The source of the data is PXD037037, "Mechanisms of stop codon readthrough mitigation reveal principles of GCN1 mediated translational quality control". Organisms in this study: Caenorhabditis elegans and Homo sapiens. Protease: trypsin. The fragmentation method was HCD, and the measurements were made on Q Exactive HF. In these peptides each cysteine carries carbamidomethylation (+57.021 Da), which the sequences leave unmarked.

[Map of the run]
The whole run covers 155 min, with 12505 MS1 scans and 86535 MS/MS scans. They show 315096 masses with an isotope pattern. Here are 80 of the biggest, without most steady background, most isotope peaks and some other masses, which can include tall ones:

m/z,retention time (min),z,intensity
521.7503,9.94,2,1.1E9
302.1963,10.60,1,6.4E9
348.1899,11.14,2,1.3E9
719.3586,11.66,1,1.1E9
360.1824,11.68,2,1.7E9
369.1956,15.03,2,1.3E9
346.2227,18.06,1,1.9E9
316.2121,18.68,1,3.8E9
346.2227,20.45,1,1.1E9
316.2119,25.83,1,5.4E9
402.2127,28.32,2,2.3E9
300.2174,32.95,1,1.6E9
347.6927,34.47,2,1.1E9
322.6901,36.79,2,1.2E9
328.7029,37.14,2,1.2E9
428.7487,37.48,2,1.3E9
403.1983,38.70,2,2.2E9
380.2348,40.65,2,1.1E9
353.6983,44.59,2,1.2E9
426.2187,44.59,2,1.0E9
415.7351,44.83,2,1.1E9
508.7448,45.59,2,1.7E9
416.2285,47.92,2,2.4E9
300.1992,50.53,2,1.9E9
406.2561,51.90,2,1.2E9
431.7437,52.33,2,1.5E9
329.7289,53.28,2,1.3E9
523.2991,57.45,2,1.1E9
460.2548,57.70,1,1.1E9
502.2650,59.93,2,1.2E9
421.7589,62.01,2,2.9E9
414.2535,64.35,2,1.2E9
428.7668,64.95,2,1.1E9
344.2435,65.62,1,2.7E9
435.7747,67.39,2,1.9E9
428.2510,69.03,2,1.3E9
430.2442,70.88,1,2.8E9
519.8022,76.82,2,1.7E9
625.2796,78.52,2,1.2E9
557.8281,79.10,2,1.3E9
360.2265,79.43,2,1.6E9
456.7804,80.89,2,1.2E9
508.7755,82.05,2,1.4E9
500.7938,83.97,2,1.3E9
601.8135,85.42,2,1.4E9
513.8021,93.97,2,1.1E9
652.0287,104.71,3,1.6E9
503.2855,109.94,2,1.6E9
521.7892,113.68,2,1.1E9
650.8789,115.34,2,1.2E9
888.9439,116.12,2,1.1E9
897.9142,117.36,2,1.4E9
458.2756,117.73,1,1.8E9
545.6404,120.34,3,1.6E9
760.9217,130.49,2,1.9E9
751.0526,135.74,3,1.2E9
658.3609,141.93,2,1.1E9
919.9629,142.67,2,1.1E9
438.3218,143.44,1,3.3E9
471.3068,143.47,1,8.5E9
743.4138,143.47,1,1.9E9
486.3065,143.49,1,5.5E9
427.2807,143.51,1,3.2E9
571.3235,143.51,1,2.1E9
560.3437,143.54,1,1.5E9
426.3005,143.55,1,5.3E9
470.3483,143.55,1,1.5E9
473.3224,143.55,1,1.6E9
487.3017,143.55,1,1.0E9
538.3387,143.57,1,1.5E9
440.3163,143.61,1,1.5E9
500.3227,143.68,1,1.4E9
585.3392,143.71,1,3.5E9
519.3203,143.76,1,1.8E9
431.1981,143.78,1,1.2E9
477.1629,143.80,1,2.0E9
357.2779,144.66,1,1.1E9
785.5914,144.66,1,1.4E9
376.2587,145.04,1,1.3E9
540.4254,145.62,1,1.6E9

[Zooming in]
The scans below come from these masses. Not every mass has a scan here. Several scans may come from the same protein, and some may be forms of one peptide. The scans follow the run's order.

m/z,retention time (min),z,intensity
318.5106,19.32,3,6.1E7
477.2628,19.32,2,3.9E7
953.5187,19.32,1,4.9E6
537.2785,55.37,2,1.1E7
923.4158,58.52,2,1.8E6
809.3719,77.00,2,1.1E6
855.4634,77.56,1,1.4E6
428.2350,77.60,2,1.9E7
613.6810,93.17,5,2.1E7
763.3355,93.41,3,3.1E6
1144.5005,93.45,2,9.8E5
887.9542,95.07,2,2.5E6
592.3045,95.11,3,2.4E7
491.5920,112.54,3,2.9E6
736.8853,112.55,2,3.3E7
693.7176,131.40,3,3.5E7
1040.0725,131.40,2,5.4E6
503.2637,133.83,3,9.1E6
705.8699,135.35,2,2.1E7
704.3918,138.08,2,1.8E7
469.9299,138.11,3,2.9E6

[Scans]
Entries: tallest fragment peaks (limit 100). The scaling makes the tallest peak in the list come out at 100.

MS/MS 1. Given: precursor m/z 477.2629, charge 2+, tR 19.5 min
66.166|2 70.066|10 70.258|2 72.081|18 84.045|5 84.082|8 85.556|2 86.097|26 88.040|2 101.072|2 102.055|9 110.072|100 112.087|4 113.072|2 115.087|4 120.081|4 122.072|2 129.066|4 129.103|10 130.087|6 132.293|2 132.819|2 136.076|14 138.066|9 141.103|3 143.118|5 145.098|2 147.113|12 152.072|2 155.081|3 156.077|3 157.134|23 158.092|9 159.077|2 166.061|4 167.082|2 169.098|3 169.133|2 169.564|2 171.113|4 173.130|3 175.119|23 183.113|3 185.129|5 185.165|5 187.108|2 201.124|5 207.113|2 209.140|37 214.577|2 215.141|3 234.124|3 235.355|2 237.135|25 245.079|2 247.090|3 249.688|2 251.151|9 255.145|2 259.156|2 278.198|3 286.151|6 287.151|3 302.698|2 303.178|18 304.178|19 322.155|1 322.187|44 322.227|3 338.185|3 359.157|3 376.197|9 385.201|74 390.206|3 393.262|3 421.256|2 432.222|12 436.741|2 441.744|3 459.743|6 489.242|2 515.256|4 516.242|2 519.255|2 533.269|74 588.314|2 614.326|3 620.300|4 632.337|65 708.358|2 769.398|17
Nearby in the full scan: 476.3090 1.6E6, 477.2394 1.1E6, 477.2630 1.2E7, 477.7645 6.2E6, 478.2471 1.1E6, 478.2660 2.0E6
Interpreted peaks: Imm-V (72.081); Imm-E-H2O (84.045); Imm-L/I (86.097); internal GA-CO (101.072); Imm-E (102.055); Imm-H (110.072); Imm-R-NH3 (112.087); internal GA (129.066); a2 (157.134); y1-NH3 (158.092); internal VT-CO (173.130); y1 (175.119); internal VT-H2O (183.113); b2 (185.129); internal VT (201.124); internal HV-CO (209.140); internal HV (237.135); internal LH (251.151); y3-NH3 (286.151); y3 (303.178); b3-H2O (304.178); b3 (322.187); internal HVT (338.185); internal TEGA (359.157); y7-H2O^2+ (376.197); y7^2+ (385.201); b8^2+ (390.206); a4 (393.262); b4 (421.256); y4 (432.222); y8^2+ (441.744); y5-H2O (515.256); y5-NH3 (516.242); y5 (533.269); y6-H2O (614.326); y6 (632.337); y7 (769.398)
Ranked matches:
  ALHVTEGAR: near certain, 99%

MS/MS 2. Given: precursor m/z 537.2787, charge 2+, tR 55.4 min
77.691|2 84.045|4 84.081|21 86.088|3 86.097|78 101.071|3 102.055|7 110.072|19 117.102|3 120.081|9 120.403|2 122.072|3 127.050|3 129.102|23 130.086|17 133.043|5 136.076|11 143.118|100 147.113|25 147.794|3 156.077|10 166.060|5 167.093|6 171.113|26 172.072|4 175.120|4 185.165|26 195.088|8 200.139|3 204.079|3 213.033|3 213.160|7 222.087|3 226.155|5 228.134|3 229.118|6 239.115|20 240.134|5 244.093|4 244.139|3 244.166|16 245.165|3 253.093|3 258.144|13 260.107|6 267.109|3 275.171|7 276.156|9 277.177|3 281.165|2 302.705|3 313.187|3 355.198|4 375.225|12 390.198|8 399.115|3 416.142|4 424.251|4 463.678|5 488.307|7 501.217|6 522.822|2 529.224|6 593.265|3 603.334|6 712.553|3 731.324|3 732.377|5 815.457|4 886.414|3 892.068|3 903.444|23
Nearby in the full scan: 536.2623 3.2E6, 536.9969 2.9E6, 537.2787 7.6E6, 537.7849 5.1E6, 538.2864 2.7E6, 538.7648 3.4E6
Interpreted peaks: Imm-E-H2O (84.045); Imm-K-NH3 (84.081); Imm-L/I (86.097); Imm-E (102.055); y1-H2O (129.102); y1-NH3 (130.086); a2 (143.118); y1 (147.113); b2 (171.113); internal GN (172.072); internal LV-CO (185.165); a3 (200.139); internal LV (213.160); b3 (228.134); internal DL (229.118); internal NE (244.093); y2-H2O (258.144); y2 (276.156); y3 (375.225); internal GNED (416.142); y4 (488.307); y5 (603.334); y6 (732.377); y8-NH3 (886.414); y8 (903.444)
Ranked matches:
  GLGNEDLVEK: near certain, 99%

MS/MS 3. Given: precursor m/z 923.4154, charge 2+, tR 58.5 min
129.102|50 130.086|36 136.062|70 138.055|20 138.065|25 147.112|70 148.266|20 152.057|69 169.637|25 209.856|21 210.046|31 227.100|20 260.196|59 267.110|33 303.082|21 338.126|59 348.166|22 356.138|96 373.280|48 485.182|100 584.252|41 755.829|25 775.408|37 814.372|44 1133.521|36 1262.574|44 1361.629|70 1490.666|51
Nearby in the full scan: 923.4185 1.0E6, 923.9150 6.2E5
Interpreted peaks: y1-H2O (129.102); y1-NH3 (130.086); y1 (147.112); y2 (260.196); internal HE (267.110); b3-H2O (338.126); b3 (356.138); y3 (373.280); b4 (485.182); b5 (584.252); y7 (775.408); y14^2+ (814.372); y10 (1133.521); y11 (1262.574); y12 (1361.629); y13 (1490.666)
Ranked matches:
  MSHEVENEDSEGELLK: near certain, 99%

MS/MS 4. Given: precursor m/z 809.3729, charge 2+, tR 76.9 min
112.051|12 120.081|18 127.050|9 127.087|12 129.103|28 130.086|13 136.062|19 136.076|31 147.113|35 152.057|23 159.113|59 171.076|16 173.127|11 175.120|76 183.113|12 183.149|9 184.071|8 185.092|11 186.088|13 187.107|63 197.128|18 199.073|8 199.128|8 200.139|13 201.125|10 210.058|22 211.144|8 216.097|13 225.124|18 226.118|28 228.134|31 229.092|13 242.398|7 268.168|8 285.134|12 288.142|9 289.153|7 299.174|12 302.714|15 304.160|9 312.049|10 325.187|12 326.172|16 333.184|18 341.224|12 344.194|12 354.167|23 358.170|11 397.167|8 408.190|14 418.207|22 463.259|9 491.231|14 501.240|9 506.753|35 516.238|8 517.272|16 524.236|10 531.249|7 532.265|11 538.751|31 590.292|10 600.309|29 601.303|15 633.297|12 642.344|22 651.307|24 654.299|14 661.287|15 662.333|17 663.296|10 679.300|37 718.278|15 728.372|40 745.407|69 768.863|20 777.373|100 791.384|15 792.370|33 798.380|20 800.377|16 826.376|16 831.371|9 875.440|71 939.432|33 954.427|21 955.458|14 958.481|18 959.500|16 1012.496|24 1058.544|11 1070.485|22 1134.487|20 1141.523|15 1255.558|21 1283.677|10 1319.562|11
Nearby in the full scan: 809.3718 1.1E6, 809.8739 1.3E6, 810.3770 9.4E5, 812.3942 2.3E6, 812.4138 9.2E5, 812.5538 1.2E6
Interpreted peaks: Imm-F (120.081); y1 (175.120); a2 (197.128); b2 (225.124); y2 (304.160); a3 (326.172); b3 (354.167); y3 (418.207); y8-CH4SO^2+ (506.753); y4 (517.272); b5-H2O (524.236); y8^2+ (538.751); y5-CH4SO (600.309); a6 (651.307); b6-H2O (661.287); b6 (679.300); y6-CH4SO (728.372); precursor-CH4SO^2+ (777.373); y6 (792.370); a7 (798.380); precursor-H2O^2+ (800.377); b7 (826.376); y7-CH4SO (875.440); y7 (939.432); b8 (954.427); y8-CH4SO (1012.496)
Ranked matches:
  (pyro)-QLESTHFQM(ox)VNER: near certain, 99%

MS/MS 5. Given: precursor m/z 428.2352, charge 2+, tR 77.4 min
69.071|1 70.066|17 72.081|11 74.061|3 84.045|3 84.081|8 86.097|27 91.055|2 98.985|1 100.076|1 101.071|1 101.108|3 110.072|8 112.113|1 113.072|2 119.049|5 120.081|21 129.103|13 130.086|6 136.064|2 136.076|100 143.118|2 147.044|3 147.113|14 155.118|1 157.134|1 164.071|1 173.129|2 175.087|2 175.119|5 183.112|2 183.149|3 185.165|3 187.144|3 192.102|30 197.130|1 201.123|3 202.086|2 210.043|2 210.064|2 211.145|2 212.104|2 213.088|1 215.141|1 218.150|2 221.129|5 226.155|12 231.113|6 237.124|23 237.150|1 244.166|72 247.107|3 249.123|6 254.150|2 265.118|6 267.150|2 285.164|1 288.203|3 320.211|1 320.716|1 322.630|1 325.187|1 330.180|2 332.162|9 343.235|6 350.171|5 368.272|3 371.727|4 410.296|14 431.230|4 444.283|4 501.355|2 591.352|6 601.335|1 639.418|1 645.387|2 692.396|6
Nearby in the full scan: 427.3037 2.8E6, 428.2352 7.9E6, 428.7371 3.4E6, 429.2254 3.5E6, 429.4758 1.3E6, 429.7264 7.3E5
Interpreted peaks: Imm-P (70.066); Imm-V (72.081); Imm-T (74.061); Imm-K-NH3 (84.081); Imm-K (101.108); Imm-F (120.081); y1-H2O (129.103); y1-NH3 (130.086); Imm-Y (136.076); y1 (147.113); internal TV-CO (173.129); internal TV-H2O (183.112); internal VP (197.130); internal TV (201.123); internal TF-CO (221.129); y2-H2O (226.155); internal TF-H2O (231.113); a2 (237.124); y2 (244.166); b2-H2O (247.107); internal TF (249.123); b2 (265.118); internal TFT-H2O (332.162); y3 (343.235); internal TFT (350.171); y4 (444.283); y5 (591.352); y6 (692.396)
Ranked matches:
  YTFTVPK: near certain, 99%

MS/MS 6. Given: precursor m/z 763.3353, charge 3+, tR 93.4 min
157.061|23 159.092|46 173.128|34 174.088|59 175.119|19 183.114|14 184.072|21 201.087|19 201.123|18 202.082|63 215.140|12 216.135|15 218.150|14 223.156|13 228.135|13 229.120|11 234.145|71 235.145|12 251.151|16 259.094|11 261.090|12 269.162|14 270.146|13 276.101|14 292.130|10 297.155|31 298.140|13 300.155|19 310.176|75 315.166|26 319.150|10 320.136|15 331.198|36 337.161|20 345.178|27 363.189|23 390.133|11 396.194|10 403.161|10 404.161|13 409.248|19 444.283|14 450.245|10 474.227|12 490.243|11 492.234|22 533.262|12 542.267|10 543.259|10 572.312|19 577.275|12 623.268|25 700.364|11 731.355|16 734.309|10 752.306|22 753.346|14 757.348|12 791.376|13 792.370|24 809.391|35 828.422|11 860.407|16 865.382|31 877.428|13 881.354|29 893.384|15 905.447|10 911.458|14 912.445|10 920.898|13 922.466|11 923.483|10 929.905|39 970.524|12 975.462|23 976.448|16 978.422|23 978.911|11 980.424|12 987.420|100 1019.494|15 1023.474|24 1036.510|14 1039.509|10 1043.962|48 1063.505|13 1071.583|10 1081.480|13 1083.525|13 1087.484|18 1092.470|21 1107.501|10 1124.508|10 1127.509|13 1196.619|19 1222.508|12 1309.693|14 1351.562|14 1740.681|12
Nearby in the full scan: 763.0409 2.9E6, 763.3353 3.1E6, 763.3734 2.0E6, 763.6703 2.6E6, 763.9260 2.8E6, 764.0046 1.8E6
Interpreted peaks: internal SI-CO (173.128); a2 (174.088); internal SI-H2O (183.114); b2-H2O (184.072); internal SI (201.123); b2 (202.082); y2-H2O (216.135); internal ID (229.120); y2 (234.145); internal EE (259.094); internal EM (261.090); b3-H2O (297.155); b3-NH3 (298.140); b3 (315.166); y3-H2O (345.178); y3 (363.189); internal EEM (390.133); y4-H2O (474.227); y4 (492.234); y5 (623.268); y6-H2O (734.309); y6 (752.306); y12^2+ (757.348); y14^2+ (865.382); y7 (881.354); y15-H2O^2+ (920.898); y15^2+ (929.905); y16-H2O^2+ (978.422); y16-NH3^2+ (978.911); y8 (980.424); y16^2+ (987.420); y17^2+ (1043.962); y9 (1081.480); y18^2+ (1087.484)
Ranked matches:
  NSIDESERFETVEEMEESK: near certain, 99%

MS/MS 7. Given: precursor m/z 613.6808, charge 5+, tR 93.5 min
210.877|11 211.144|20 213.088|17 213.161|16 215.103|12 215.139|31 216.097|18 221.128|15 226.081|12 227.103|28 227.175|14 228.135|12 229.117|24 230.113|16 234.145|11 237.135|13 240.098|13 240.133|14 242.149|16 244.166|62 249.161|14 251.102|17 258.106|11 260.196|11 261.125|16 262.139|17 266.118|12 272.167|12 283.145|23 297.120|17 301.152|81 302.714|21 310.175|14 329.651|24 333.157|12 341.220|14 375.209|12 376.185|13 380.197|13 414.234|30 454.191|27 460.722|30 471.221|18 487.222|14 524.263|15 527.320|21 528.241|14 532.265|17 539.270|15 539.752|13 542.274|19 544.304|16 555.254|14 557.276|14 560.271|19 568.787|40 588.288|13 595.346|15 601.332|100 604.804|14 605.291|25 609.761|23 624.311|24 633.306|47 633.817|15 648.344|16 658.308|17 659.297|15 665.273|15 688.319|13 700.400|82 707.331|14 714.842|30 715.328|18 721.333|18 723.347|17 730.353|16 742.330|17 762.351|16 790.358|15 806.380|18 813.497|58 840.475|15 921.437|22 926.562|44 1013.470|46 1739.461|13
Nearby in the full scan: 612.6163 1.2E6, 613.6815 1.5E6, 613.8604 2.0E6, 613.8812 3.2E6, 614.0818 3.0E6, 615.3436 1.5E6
Interpreted peaks: none made
Ranked matches: no reliable match

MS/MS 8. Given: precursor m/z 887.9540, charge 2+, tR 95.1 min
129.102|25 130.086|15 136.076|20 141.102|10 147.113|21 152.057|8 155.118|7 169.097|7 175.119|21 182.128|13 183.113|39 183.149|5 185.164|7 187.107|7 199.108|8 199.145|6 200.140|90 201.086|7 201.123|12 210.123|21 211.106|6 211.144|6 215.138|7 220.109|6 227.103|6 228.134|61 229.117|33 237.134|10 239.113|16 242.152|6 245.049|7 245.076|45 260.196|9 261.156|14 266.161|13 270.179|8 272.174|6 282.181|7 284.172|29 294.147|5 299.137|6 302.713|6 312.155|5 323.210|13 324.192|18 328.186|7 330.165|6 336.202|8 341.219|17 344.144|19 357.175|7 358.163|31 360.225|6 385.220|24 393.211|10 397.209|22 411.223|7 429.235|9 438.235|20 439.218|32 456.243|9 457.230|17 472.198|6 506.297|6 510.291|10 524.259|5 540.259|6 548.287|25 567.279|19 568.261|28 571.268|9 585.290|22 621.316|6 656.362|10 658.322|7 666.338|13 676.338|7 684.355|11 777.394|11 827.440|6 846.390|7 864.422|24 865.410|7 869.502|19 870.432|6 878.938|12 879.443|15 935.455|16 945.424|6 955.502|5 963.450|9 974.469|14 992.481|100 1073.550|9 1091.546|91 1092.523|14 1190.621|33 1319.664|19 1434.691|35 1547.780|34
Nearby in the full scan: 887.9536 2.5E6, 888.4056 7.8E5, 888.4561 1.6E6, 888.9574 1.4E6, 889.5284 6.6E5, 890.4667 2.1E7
Interpreted peaks: y1-H2O (129.102); y1-NH3 (130.086); Imm-Y (136.076); y1 (147.113); internal VV (199.145); a2 (200.140); internal LD-CO (201.123); b2-H2O (210.123); b2-NH3 (211.106); b2 (228.134); internal LD (229.117); internal TH (239.113); internal DE (245.076); y2-H2O (266.161); y2 (284.172); b3-H2O (323.210); b3-NH3 (324.192); internal VLD (328.186); b3 (341.219); internal DEV (344.144); internal LDE (358.163); y3 (385.220); b4-H2O (438.235); b4-NH3 (439.218); b4 (456.243); internal VLDE (457.230); y4 (548.287); b5-H2O (567.279); b5-NH3 (568.261); b5 (585.290); a6 (656.362); y5-H2O (658.322); b6-H2O (666.338); y5 (676.338); b6 (684.355); y6 (777.394); y7 (864.422); precursor-H2O^2+ (878.938); precursor-NH3^2+ (879.443); y8 (935.455); y9-H2O (974.469); y9 (992.481); y10-H2O (1073.550); y10 (1091.546); y11 (1190.621); y12 (1319.664); y13 (1434.691); y14 (1547.780)
Ranked matches:
  QVLDEVVGASTQYTHK: near certain, 99%

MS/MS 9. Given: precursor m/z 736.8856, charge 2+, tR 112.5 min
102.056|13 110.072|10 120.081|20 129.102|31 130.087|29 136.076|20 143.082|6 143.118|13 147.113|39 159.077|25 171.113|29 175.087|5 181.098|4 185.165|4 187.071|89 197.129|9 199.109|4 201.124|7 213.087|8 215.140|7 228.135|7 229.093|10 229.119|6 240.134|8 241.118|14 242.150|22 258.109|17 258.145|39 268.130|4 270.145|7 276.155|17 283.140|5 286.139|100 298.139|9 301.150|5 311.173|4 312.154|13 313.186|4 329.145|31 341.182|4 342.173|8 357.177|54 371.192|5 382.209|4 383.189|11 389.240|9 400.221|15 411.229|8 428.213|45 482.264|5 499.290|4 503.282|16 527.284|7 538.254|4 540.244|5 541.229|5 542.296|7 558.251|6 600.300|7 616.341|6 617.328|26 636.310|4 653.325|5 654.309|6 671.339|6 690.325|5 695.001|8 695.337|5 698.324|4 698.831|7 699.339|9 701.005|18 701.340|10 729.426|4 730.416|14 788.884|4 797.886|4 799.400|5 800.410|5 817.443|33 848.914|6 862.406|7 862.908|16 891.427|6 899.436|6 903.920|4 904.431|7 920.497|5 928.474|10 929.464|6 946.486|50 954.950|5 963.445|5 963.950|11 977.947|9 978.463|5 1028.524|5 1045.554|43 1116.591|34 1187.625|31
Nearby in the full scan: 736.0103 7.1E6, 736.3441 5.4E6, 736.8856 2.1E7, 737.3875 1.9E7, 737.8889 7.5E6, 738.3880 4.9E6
Interpreted peaks: Imm-E (102.056); y1-H2O (129.102); y1-NH3 (130.087); internal AA (143.082); internal AV-CO (143.118); y1 (147.113); a2 (159.077); internal AV (171.113); b2 (187.071); internal SL (201.124); internal LN (228.135); internal NN (229.093); internal VE (229.119); internal AVA (242.150); a3 (258.145); b3-H2O (268.130); y2 (276.155); b3 (286.139); internal AVAA (313.186); b4 (357.177); internal AAVE (371.192); y3 (389.240); y7-H2O^2+ (400.221); b5 (428.213); a6 (499.290); y4 (503.282); b6 (527.284); y5-NH3 (600.300); y5 (617.328); y6 (730.416); y7-NH3 (800.410); y7 (817.443); y8-H2O (928.474); y8-NH3 (929.464); y8 (946.486); y9-NH3 (1028.524); y9 (1045.554); y10 (1116.591); y11 (1187.625)
Ranked matches:
  DAVAAVESLNNIEK: near certain, 99%

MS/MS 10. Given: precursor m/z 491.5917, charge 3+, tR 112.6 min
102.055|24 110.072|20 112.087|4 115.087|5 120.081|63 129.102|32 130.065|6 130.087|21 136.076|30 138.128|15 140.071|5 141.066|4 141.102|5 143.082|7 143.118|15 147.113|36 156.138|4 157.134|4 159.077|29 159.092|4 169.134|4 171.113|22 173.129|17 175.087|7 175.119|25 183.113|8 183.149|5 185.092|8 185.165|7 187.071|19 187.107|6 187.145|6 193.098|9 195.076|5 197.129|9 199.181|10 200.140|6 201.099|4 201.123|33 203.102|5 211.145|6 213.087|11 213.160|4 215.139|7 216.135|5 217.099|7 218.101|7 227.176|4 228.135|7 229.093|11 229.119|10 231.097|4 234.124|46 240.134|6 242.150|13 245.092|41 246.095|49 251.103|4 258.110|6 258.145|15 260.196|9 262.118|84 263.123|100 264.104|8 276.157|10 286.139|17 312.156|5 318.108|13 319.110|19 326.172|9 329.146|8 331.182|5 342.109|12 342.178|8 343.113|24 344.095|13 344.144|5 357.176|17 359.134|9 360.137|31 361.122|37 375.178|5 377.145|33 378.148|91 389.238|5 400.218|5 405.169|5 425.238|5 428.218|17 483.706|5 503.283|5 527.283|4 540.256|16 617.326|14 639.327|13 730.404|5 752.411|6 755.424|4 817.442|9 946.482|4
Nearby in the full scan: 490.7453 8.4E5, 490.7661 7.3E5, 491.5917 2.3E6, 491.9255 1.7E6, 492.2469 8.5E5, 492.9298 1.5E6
Same neutral mass as scan 9, at another charge and at about the same time. Recurring here: that scan's y1, y2, y3, y4, y5, y6, y7 and y8.
Interpreted peaks: Imm-E (102.055); y1-H2O (129.102); y1-NH3 (130.087); y1 (147.113); a2 (159.077); b2 (187.071); a3 (258.145); y2 (276.157); b3 (286.139); b4 (357.176); y3 (389.238); y7-H2O^2+ (400.218); b5 (428.218); y4 (503.283); b6 (527.283); y5 (617.326); y6 (730.404); y7 (817.442); y8 (946.482)
Ranked matches:
  DAVAAVESLNNIEK: near certain, 99%

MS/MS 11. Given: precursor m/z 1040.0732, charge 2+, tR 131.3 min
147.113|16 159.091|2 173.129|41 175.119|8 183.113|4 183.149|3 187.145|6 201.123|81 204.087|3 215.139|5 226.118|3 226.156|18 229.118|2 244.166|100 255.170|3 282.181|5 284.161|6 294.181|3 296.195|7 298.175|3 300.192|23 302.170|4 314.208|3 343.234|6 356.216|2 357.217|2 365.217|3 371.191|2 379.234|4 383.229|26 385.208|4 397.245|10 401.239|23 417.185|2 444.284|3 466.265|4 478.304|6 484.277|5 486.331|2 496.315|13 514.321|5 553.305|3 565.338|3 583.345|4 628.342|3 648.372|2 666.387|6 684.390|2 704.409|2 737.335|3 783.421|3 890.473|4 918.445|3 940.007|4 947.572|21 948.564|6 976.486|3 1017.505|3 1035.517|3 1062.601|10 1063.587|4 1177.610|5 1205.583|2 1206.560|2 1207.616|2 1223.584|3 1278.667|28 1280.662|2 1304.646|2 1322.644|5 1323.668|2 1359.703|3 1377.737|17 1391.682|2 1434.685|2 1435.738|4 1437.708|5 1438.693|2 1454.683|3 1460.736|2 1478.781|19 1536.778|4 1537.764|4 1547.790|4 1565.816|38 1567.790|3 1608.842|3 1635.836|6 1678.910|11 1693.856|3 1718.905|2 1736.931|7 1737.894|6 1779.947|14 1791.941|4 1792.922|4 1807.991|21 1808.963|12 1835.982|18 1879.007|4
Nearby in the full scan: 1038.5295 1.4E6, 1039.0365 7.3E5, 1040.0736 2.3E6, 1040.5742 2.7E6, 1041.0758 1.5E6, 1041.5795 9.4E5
Interpreted peaks: y1 (147.113); a2 (173.129); b2-H2O (183.113); internal TL-CO (187.145); b2 (201.123); internal TL (215.139); y2-H2O (226.156); y2 (244.166); b3-H2O (282.181); internal TLS-H2O (284.161); internal VTL-H2O (296.195); internal TVP (298.175); b3 (300.192); internal TLS (302.170); internal VTL (314.208); y3 (343.234); b4-H2O (383.229); b4 (401.239); y4 (444.284); a5 (486.331); b5-H2O (496.315); b5 (514.321); b6-H2O (583.345); b7-H2O (684.390); y14^2+ (783.421); y16^2+ (890.473); y17^2+ (940.007); y8 (947.572); y9 (1062.601); y10 (1177.610); y11 (1278.667); b13 (1359.703); y12 (1377.737); y13 (1478.781); y14-H2O (1547.790); y14 (1565.816); b15 (1635.836); y15 (1678.910); b16-H2O (1718.905); b16 (1736.931); y16 (1779.947); b17 (1835.982); y17 (1879.007)
Ranked matches:
  TVVTLSTVTDDARLYTVPK: near certain, 99%

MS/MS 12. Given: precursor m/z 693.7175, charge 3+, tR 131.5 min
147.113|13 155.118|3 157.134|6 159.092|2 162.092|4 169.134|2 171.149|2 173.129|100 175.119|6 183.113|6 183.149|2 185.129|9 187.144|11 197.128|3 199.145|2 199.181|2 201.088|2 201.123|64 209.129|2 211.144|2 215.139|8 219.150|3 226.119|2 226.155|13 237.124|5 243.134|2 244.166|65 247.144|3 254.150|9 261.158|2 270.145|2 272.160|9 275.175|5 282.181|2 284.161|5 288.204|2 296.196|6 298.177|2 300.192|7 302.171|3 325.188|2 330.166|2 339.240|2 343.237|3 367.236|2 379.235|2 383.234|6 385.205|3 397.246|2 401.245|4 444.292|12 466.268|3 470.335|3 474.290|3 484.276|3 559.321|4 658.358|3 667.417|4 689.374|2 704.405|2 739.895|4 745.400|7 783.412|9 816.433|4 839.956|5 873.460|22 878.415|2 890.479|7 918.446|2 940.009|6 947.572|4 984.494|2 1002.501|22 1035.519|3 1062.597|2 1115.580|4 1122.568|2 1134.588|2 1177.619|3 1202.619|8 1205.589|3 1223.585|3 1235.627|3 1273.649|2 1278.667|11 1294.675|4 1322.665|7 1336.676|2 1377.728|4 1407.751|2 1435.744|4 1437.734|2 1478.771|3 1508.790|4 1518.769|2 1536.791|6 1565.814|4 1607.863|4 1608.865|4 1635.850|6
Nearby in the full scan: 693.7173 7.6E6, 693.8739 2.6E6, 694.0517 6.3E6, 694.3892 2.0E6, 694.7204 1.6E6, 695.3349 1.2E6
Same neutral mass as scan 11, in a different charge state and at about the same time. Shared peaks include scan 11's y10, y11, y12, y13, y14, y14^2+, y16^2+ and y17^2+.
Interpreted peaks: y1 (147.113); internal VP-CO (169.134); internal VV-CO (171.149); a2 (173.129); b2-H2O (183.113); internal TL-CO (187.144); internal VP (197.128); internal VV (199.145); b2 (201.123); internal TL (215.139); y2-H2O (226.155); y2 (244.166); b3-H2O (282.181); internal TLS-H2O (284.161); internal TVP (298.177); b3 (300.192); internal TLS (302.171); y3 (343.237); b4-H2O (383.234); b4 (401.245); y8^2+ (474.290); y12^2+ (689.374); y13^2+ (739.895); y14^2+ (783.412); y15^2+ (839.956); y16^2+ (890.479); y17^2+ (940.009); y8 (947.572); y9 (1062.597); y10 (1177.619); y11 (1278.667); y12 (1377.728); y13 (1478.771); y14 (1565.814); a15 (1607.863); a15 isotope (1608.865); b15 (1635.850)
Ranked matches:
  TVVTLSTVTDDARLYTVPK: near certain, 99%
Probable second peptide in the scan: LASIEGAWDGVIR [z=2] - y1 (175.119); b2 (185.129); b3 (272.160); y2 (288.204); y4 (444.292); y5 (559.321); y6 (745.400); y7 (816.433); y8 (873.460); y9 (1002.501); y10 (1115.580); y11 (1202.619); y12 (1273.649)

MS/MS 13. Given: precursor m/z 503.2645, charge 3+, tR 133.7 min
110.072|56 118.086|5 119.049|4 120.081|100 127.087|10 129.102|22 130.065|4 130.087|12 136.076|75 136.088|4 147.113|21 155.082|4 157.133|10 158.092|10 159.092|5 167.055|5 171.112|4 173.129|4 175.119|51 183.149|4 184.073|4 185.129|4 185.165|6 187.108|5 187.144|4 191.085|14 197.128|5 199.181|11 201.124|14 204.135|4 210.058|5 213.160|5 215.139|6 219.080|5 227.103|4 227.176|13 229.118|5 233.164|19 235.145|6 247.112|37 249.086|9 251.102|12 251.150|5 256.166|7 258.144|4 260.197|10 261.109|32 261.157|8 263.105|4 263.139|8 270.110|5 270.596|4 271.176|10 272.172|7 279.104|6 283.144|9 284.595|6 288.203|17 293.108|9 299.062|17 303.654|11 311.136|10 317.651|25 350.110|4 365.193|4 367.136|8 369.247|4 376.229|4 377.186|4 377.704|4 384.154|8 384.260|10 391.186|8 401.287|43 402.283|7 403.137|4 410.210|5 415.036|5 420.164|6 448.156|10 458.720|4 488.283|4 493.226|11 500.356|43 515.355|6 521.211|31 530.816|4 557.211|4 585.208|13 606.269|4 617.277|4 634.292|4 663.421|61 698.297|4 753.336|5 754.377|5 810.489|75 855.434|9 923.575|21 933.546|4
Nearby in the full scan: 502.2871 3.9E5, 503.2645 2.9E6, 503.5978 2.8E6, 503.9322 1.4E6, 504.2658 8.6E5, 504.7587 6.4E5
Interpreted peaks: Imm-H (110.072); Imm-F (120.081); Imm-Y (136.076); b2-CH4SO (155.082); y1-NH3 (158.092); y1 (175.119); internal VL-CO (185.165); a2 (191.085); internal LL-CO (199.181); internal VL (213.160); b2 (219.080); internal LL (227.176); internal YV-CO (235.145); internal HL (251.150); internal YV (263.139); b3-CH4SO (270.110); y2-NH3 (271.176); b5-NH3^2+ (284.595); y2 (288.203); b5^2+ (293.108); internal NHL (365.193); internal DNH (367.136); b4-CH4SO (384.154); y3-NH3 (384.260); y3 (401.287); internal FYV (410.210); b4 (448.156); y4 (500.356); b5-CH4SO (521.211); y8^2+ (530.816); a5 (557.211); b5 (585.208); b6-CH4SO (634.292); y5 (663.421); b6 (698.297); y6 (810.489); y7 (923.575)
Ranked matches:
  M(ox)ADNHLFYVLLR: near certain, 99%

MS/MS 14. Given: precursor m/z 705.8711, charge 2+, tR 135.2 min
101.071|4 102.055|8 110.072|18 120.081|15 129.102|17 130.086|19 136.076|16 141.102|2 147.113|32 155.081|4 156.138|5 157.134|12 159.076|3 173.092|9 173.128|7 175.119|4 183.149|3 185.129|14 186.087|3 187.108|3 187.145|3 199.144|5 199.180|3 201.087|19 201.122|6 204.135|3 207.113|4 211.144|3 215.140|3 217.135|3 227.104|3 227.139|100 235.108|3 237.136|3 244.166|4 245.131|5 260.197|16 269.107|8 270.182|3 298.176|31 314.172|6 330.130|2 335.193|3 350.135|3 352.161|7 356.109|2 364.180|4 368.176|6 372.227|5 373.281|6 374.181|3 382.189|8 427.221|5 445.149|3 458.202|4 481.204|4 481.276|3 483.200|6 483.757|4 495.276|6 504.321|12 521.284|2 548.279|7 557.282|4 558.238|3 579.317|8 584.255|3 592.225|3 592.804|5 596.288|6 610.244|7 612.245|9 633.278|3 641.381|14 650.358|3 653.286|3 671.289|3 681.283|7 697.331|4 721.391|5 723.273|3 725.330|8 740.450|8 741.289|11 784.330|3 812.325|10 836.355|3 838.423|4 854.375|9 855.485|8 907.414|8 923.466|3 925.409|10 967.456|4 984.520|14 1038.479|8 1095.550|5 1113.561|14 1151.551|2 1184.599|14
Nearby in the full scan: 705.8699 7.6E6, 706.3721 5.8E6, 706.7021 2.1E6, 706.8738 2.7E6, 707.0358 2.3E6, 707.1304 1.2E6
Interpreted peaks: Imm-E (102.055); Imm-H (110.072); y1-H2O (129.102); y1-NH3 (130.086); y1 (147.113); internal LA-CO (157.134); internal AE-CO (173.092); internal LA (185.129); a2 (199.144); internal AE (201.087); b2 (227.139); internal VH (237.136); internal MI (245.131); y2 (260.197); internal HM (269.107); a3 (270.182); b3 (298.176); internal LAE (314.172); internal AEE (330.130); internal DVH (352.161); internal VHM (368.176); y3 (373.281); internal HMI (382.189); b4 (427.221); internal EDVH (481.204); internal DVHM (483.200); y8-H2O^2+ (483.757); internal HMII (495.276); y4 (504.321); y9-H2O^2+ (548.279); y9^2+ (557.282); y10^2+ (592.804); y5 (641.381); b6 (671.289); y6 (740.450); y7 (855.485); b8 (907.414); y8 (984.520); y9-H2O (1095.550); y9 (1113.561); b10 (1151.551); y10 (1184.599)
Ranked matches:
  (ac)-ALAEEDVHMIIK: near certain, 99%

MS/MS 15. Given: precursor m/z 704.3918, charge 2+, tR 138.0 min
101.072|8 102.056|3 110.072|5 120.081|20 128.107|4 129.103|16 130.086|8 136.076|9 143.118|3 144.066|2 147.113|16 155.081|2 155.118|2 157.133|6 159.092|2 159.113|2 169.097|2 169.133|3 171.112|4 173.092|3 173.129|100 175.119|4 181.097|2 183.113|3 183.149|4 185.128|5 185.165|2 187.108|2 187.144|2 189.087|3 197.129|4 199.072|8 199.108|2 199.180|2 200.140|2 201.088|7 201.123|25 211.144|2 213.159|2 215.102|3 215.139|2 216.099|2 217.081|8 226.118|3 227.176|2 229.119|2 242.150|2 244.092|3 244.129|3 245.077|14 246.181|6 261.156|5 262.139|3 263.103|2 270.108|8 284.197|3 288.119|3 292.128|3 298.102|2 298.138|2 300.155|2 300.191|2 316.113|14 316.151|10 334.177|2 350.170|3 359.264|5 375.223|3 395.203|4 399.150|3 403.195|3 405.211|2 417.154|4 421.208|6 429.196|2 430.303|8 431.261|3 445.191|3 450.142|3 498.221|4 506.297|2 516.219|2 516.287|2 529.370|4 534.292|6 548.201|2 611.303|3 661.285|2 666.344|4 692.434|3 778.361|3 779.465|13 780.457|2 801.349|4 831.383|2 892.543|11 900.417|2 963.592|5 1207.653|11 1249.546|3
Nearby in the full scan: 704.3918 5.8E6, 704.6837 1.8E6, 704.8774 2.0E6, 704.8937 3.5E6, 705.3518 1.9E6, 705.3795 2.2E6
Interpreted peaks: Imm-E (102.056); y1-H2O (129.103); y1-NH3 (130.086); Imm-Y (136.076); internal VA-CO (143.118); y1 (147.113); internal AL-CO (157.133); internal VA (171.112); internal EA-CO (173.092); a2 (173.129); b2-H2O (183.113); internal AL (185.128); internal LV-CO (185.165); internal VD-CO (187.108); internal EA (201.088); b2 (201.123); internal LV (213.159); internal VD (215.102); internal DE-CO (217.081); internal DE (245.077); y2 (246.181); internal VAL (284.197); internal DEA-H2O (298.102); b3-H2O (298.138); internal DEA (316.113); b3 (316.151); internal YVA (334.177); internal SYV (350.170); y3 (359.264); internal SYVA (421.208); internal DEAL (429.196); y4 (430.303); b4 (445.191); b5-H2O (498.221); y5 (529.370); b6-H2O (611.303); y6 (692.434); y7 (779.465); y8 (892.543); y9 (963.592); y11 (1207.653)
Ranked matches:
  TVDEALSYVALVK: near certain, 99%

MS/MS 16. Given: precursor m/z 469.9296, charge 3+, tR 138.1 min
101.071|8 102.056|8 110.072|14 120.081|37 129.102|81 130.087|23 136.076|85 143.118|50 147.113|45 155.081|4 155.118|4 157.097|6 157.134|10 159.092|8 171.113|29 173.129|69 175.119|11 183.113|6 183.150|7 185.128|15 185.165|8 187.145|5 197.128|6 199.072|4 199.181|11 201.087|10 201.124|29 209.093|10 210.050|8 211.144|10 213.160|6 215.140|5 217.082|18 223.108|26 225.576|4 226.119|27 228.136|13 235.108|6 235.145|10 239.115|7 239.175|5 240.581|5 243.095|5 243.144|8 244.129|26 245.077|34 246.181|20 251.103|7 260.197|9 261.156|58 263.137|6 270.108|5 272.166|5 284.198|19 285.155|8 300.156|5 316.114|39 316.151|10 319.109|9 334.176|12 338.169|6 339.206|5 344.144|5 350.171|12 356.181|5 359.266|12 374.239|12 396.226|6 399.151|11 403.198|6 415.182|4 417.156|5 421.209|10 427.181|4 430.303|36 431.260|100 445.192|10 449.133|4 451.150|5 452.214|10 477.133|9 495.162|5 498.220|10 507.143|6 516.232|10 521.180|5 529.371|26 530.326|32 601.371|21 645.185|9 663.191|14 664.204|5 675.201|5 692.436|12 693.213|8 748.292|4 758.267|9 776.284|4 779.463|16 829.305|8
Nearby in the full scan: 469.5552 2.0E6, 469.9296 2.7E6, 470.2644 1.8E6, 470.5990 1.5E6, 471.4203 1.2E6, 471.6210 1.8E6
Same neutral mass as scan 15, at another charge and at about the same time. Recurring here: that scan's b4, y1, y2, y3, y4, y5, y6 and y7.
Interpreted peaks: Imm-E (102.056); y1-H2O (129.102); y1-NH3 (130.087); Imm-Y (136.076); y1 (147.113); a2 (173.129); b2-H2O (183.113); b2 (201.124); y2 (246.181); internal VAL (284.198); internal DEA (316.114); b3 (316.151); internal YVA (334.176); internal VDE (344.144); internal SYV (350.171); y3 (359.266); internal VDEA (415.182); internal SYVA (421.209); b4-H2O (427.181); y4 (430.303); b4 (445.192); b5-H2O (498.220); b5 (516.232); y5 (529.371); y6 (692.436); y7 (779.463)
Ranked matches:
  TVDEALSYVALVK: near certain, 99%

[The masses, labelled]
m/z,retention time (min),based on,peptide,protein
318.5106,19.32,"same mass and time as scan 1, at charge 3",ALHVTEGAR,rpl-18
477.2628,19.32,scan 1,ALHVTEGAR,rpl-18
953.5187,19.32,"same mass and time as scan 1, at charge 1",ALHVTEGAR,rpl-18
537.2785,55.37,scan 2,GLGNEDLVEK,pssy-1
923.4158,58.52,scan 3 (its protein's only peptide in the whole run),MSHEVENEDSEGELLK,T27F6.6 (rests on one peptide)
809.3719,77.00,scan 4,(pyro)-QLESTHFQM(ox)VNER,pssy-1
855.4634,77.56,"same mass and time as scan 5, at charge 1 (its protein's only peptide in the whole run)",YTFTVPK,C49C3.9 (rests on one peptide)
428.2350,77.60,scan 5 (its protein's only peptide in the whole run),YTFTVPK,C49C3.9 (rests on one peptide)
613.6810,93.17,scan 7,unknown,-
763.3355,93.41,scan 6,NSIDESERFETVEEMEESK,txt-6
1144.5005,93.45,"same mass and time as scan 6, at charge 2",NSIDESERFETVEEMEESK,txt-6
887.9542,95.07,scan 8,QVLDEVVGASTQYTHK,dylt-1
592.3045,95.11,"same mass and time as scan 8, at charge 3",QVLDEVVGASTQYTHK,dylt-1
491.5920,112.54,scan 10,DAVAAVESLNNIEK,rpn-5
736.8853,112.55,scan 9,DAVAAVESLNNIEK,rpn-5
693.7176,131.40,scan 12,TVVTLSTVTDDARLYTVPK,rpl-18
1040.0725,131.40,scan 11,TVVTLSTVTDDARLYTVPK,rpl-18
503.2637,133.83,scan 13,M(ox)ADNHLFYVLLR,cdr-6
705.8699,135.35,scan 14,(ac)-ALAEEDVHMIIK,dylt-1
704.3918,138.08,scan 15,TVDEALSYVALVK,F09E5.3
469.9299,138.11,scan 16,TVDEALSYVALVK,F09E5.3

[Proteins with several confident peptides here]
- Scans 1, 11 and 12: 2 peptides of Large ribosomal subunit protein eL18 (rpl-18, O45946). These scans cover residues 79-97 and 102-110 of its 188 residues.
- Scans 2 and 4: 2 peptides of Phosphatidylserine synthase (pssy-1, Q09643). These scans cover residues 65-77 and 190-199 of its 507 residues.
- Scans 8 and 14: 2 peptides of DYnein Light chain (Tctex type) (dylt-1, Q19416). These scans cover residues 2-29 of its 106 residues.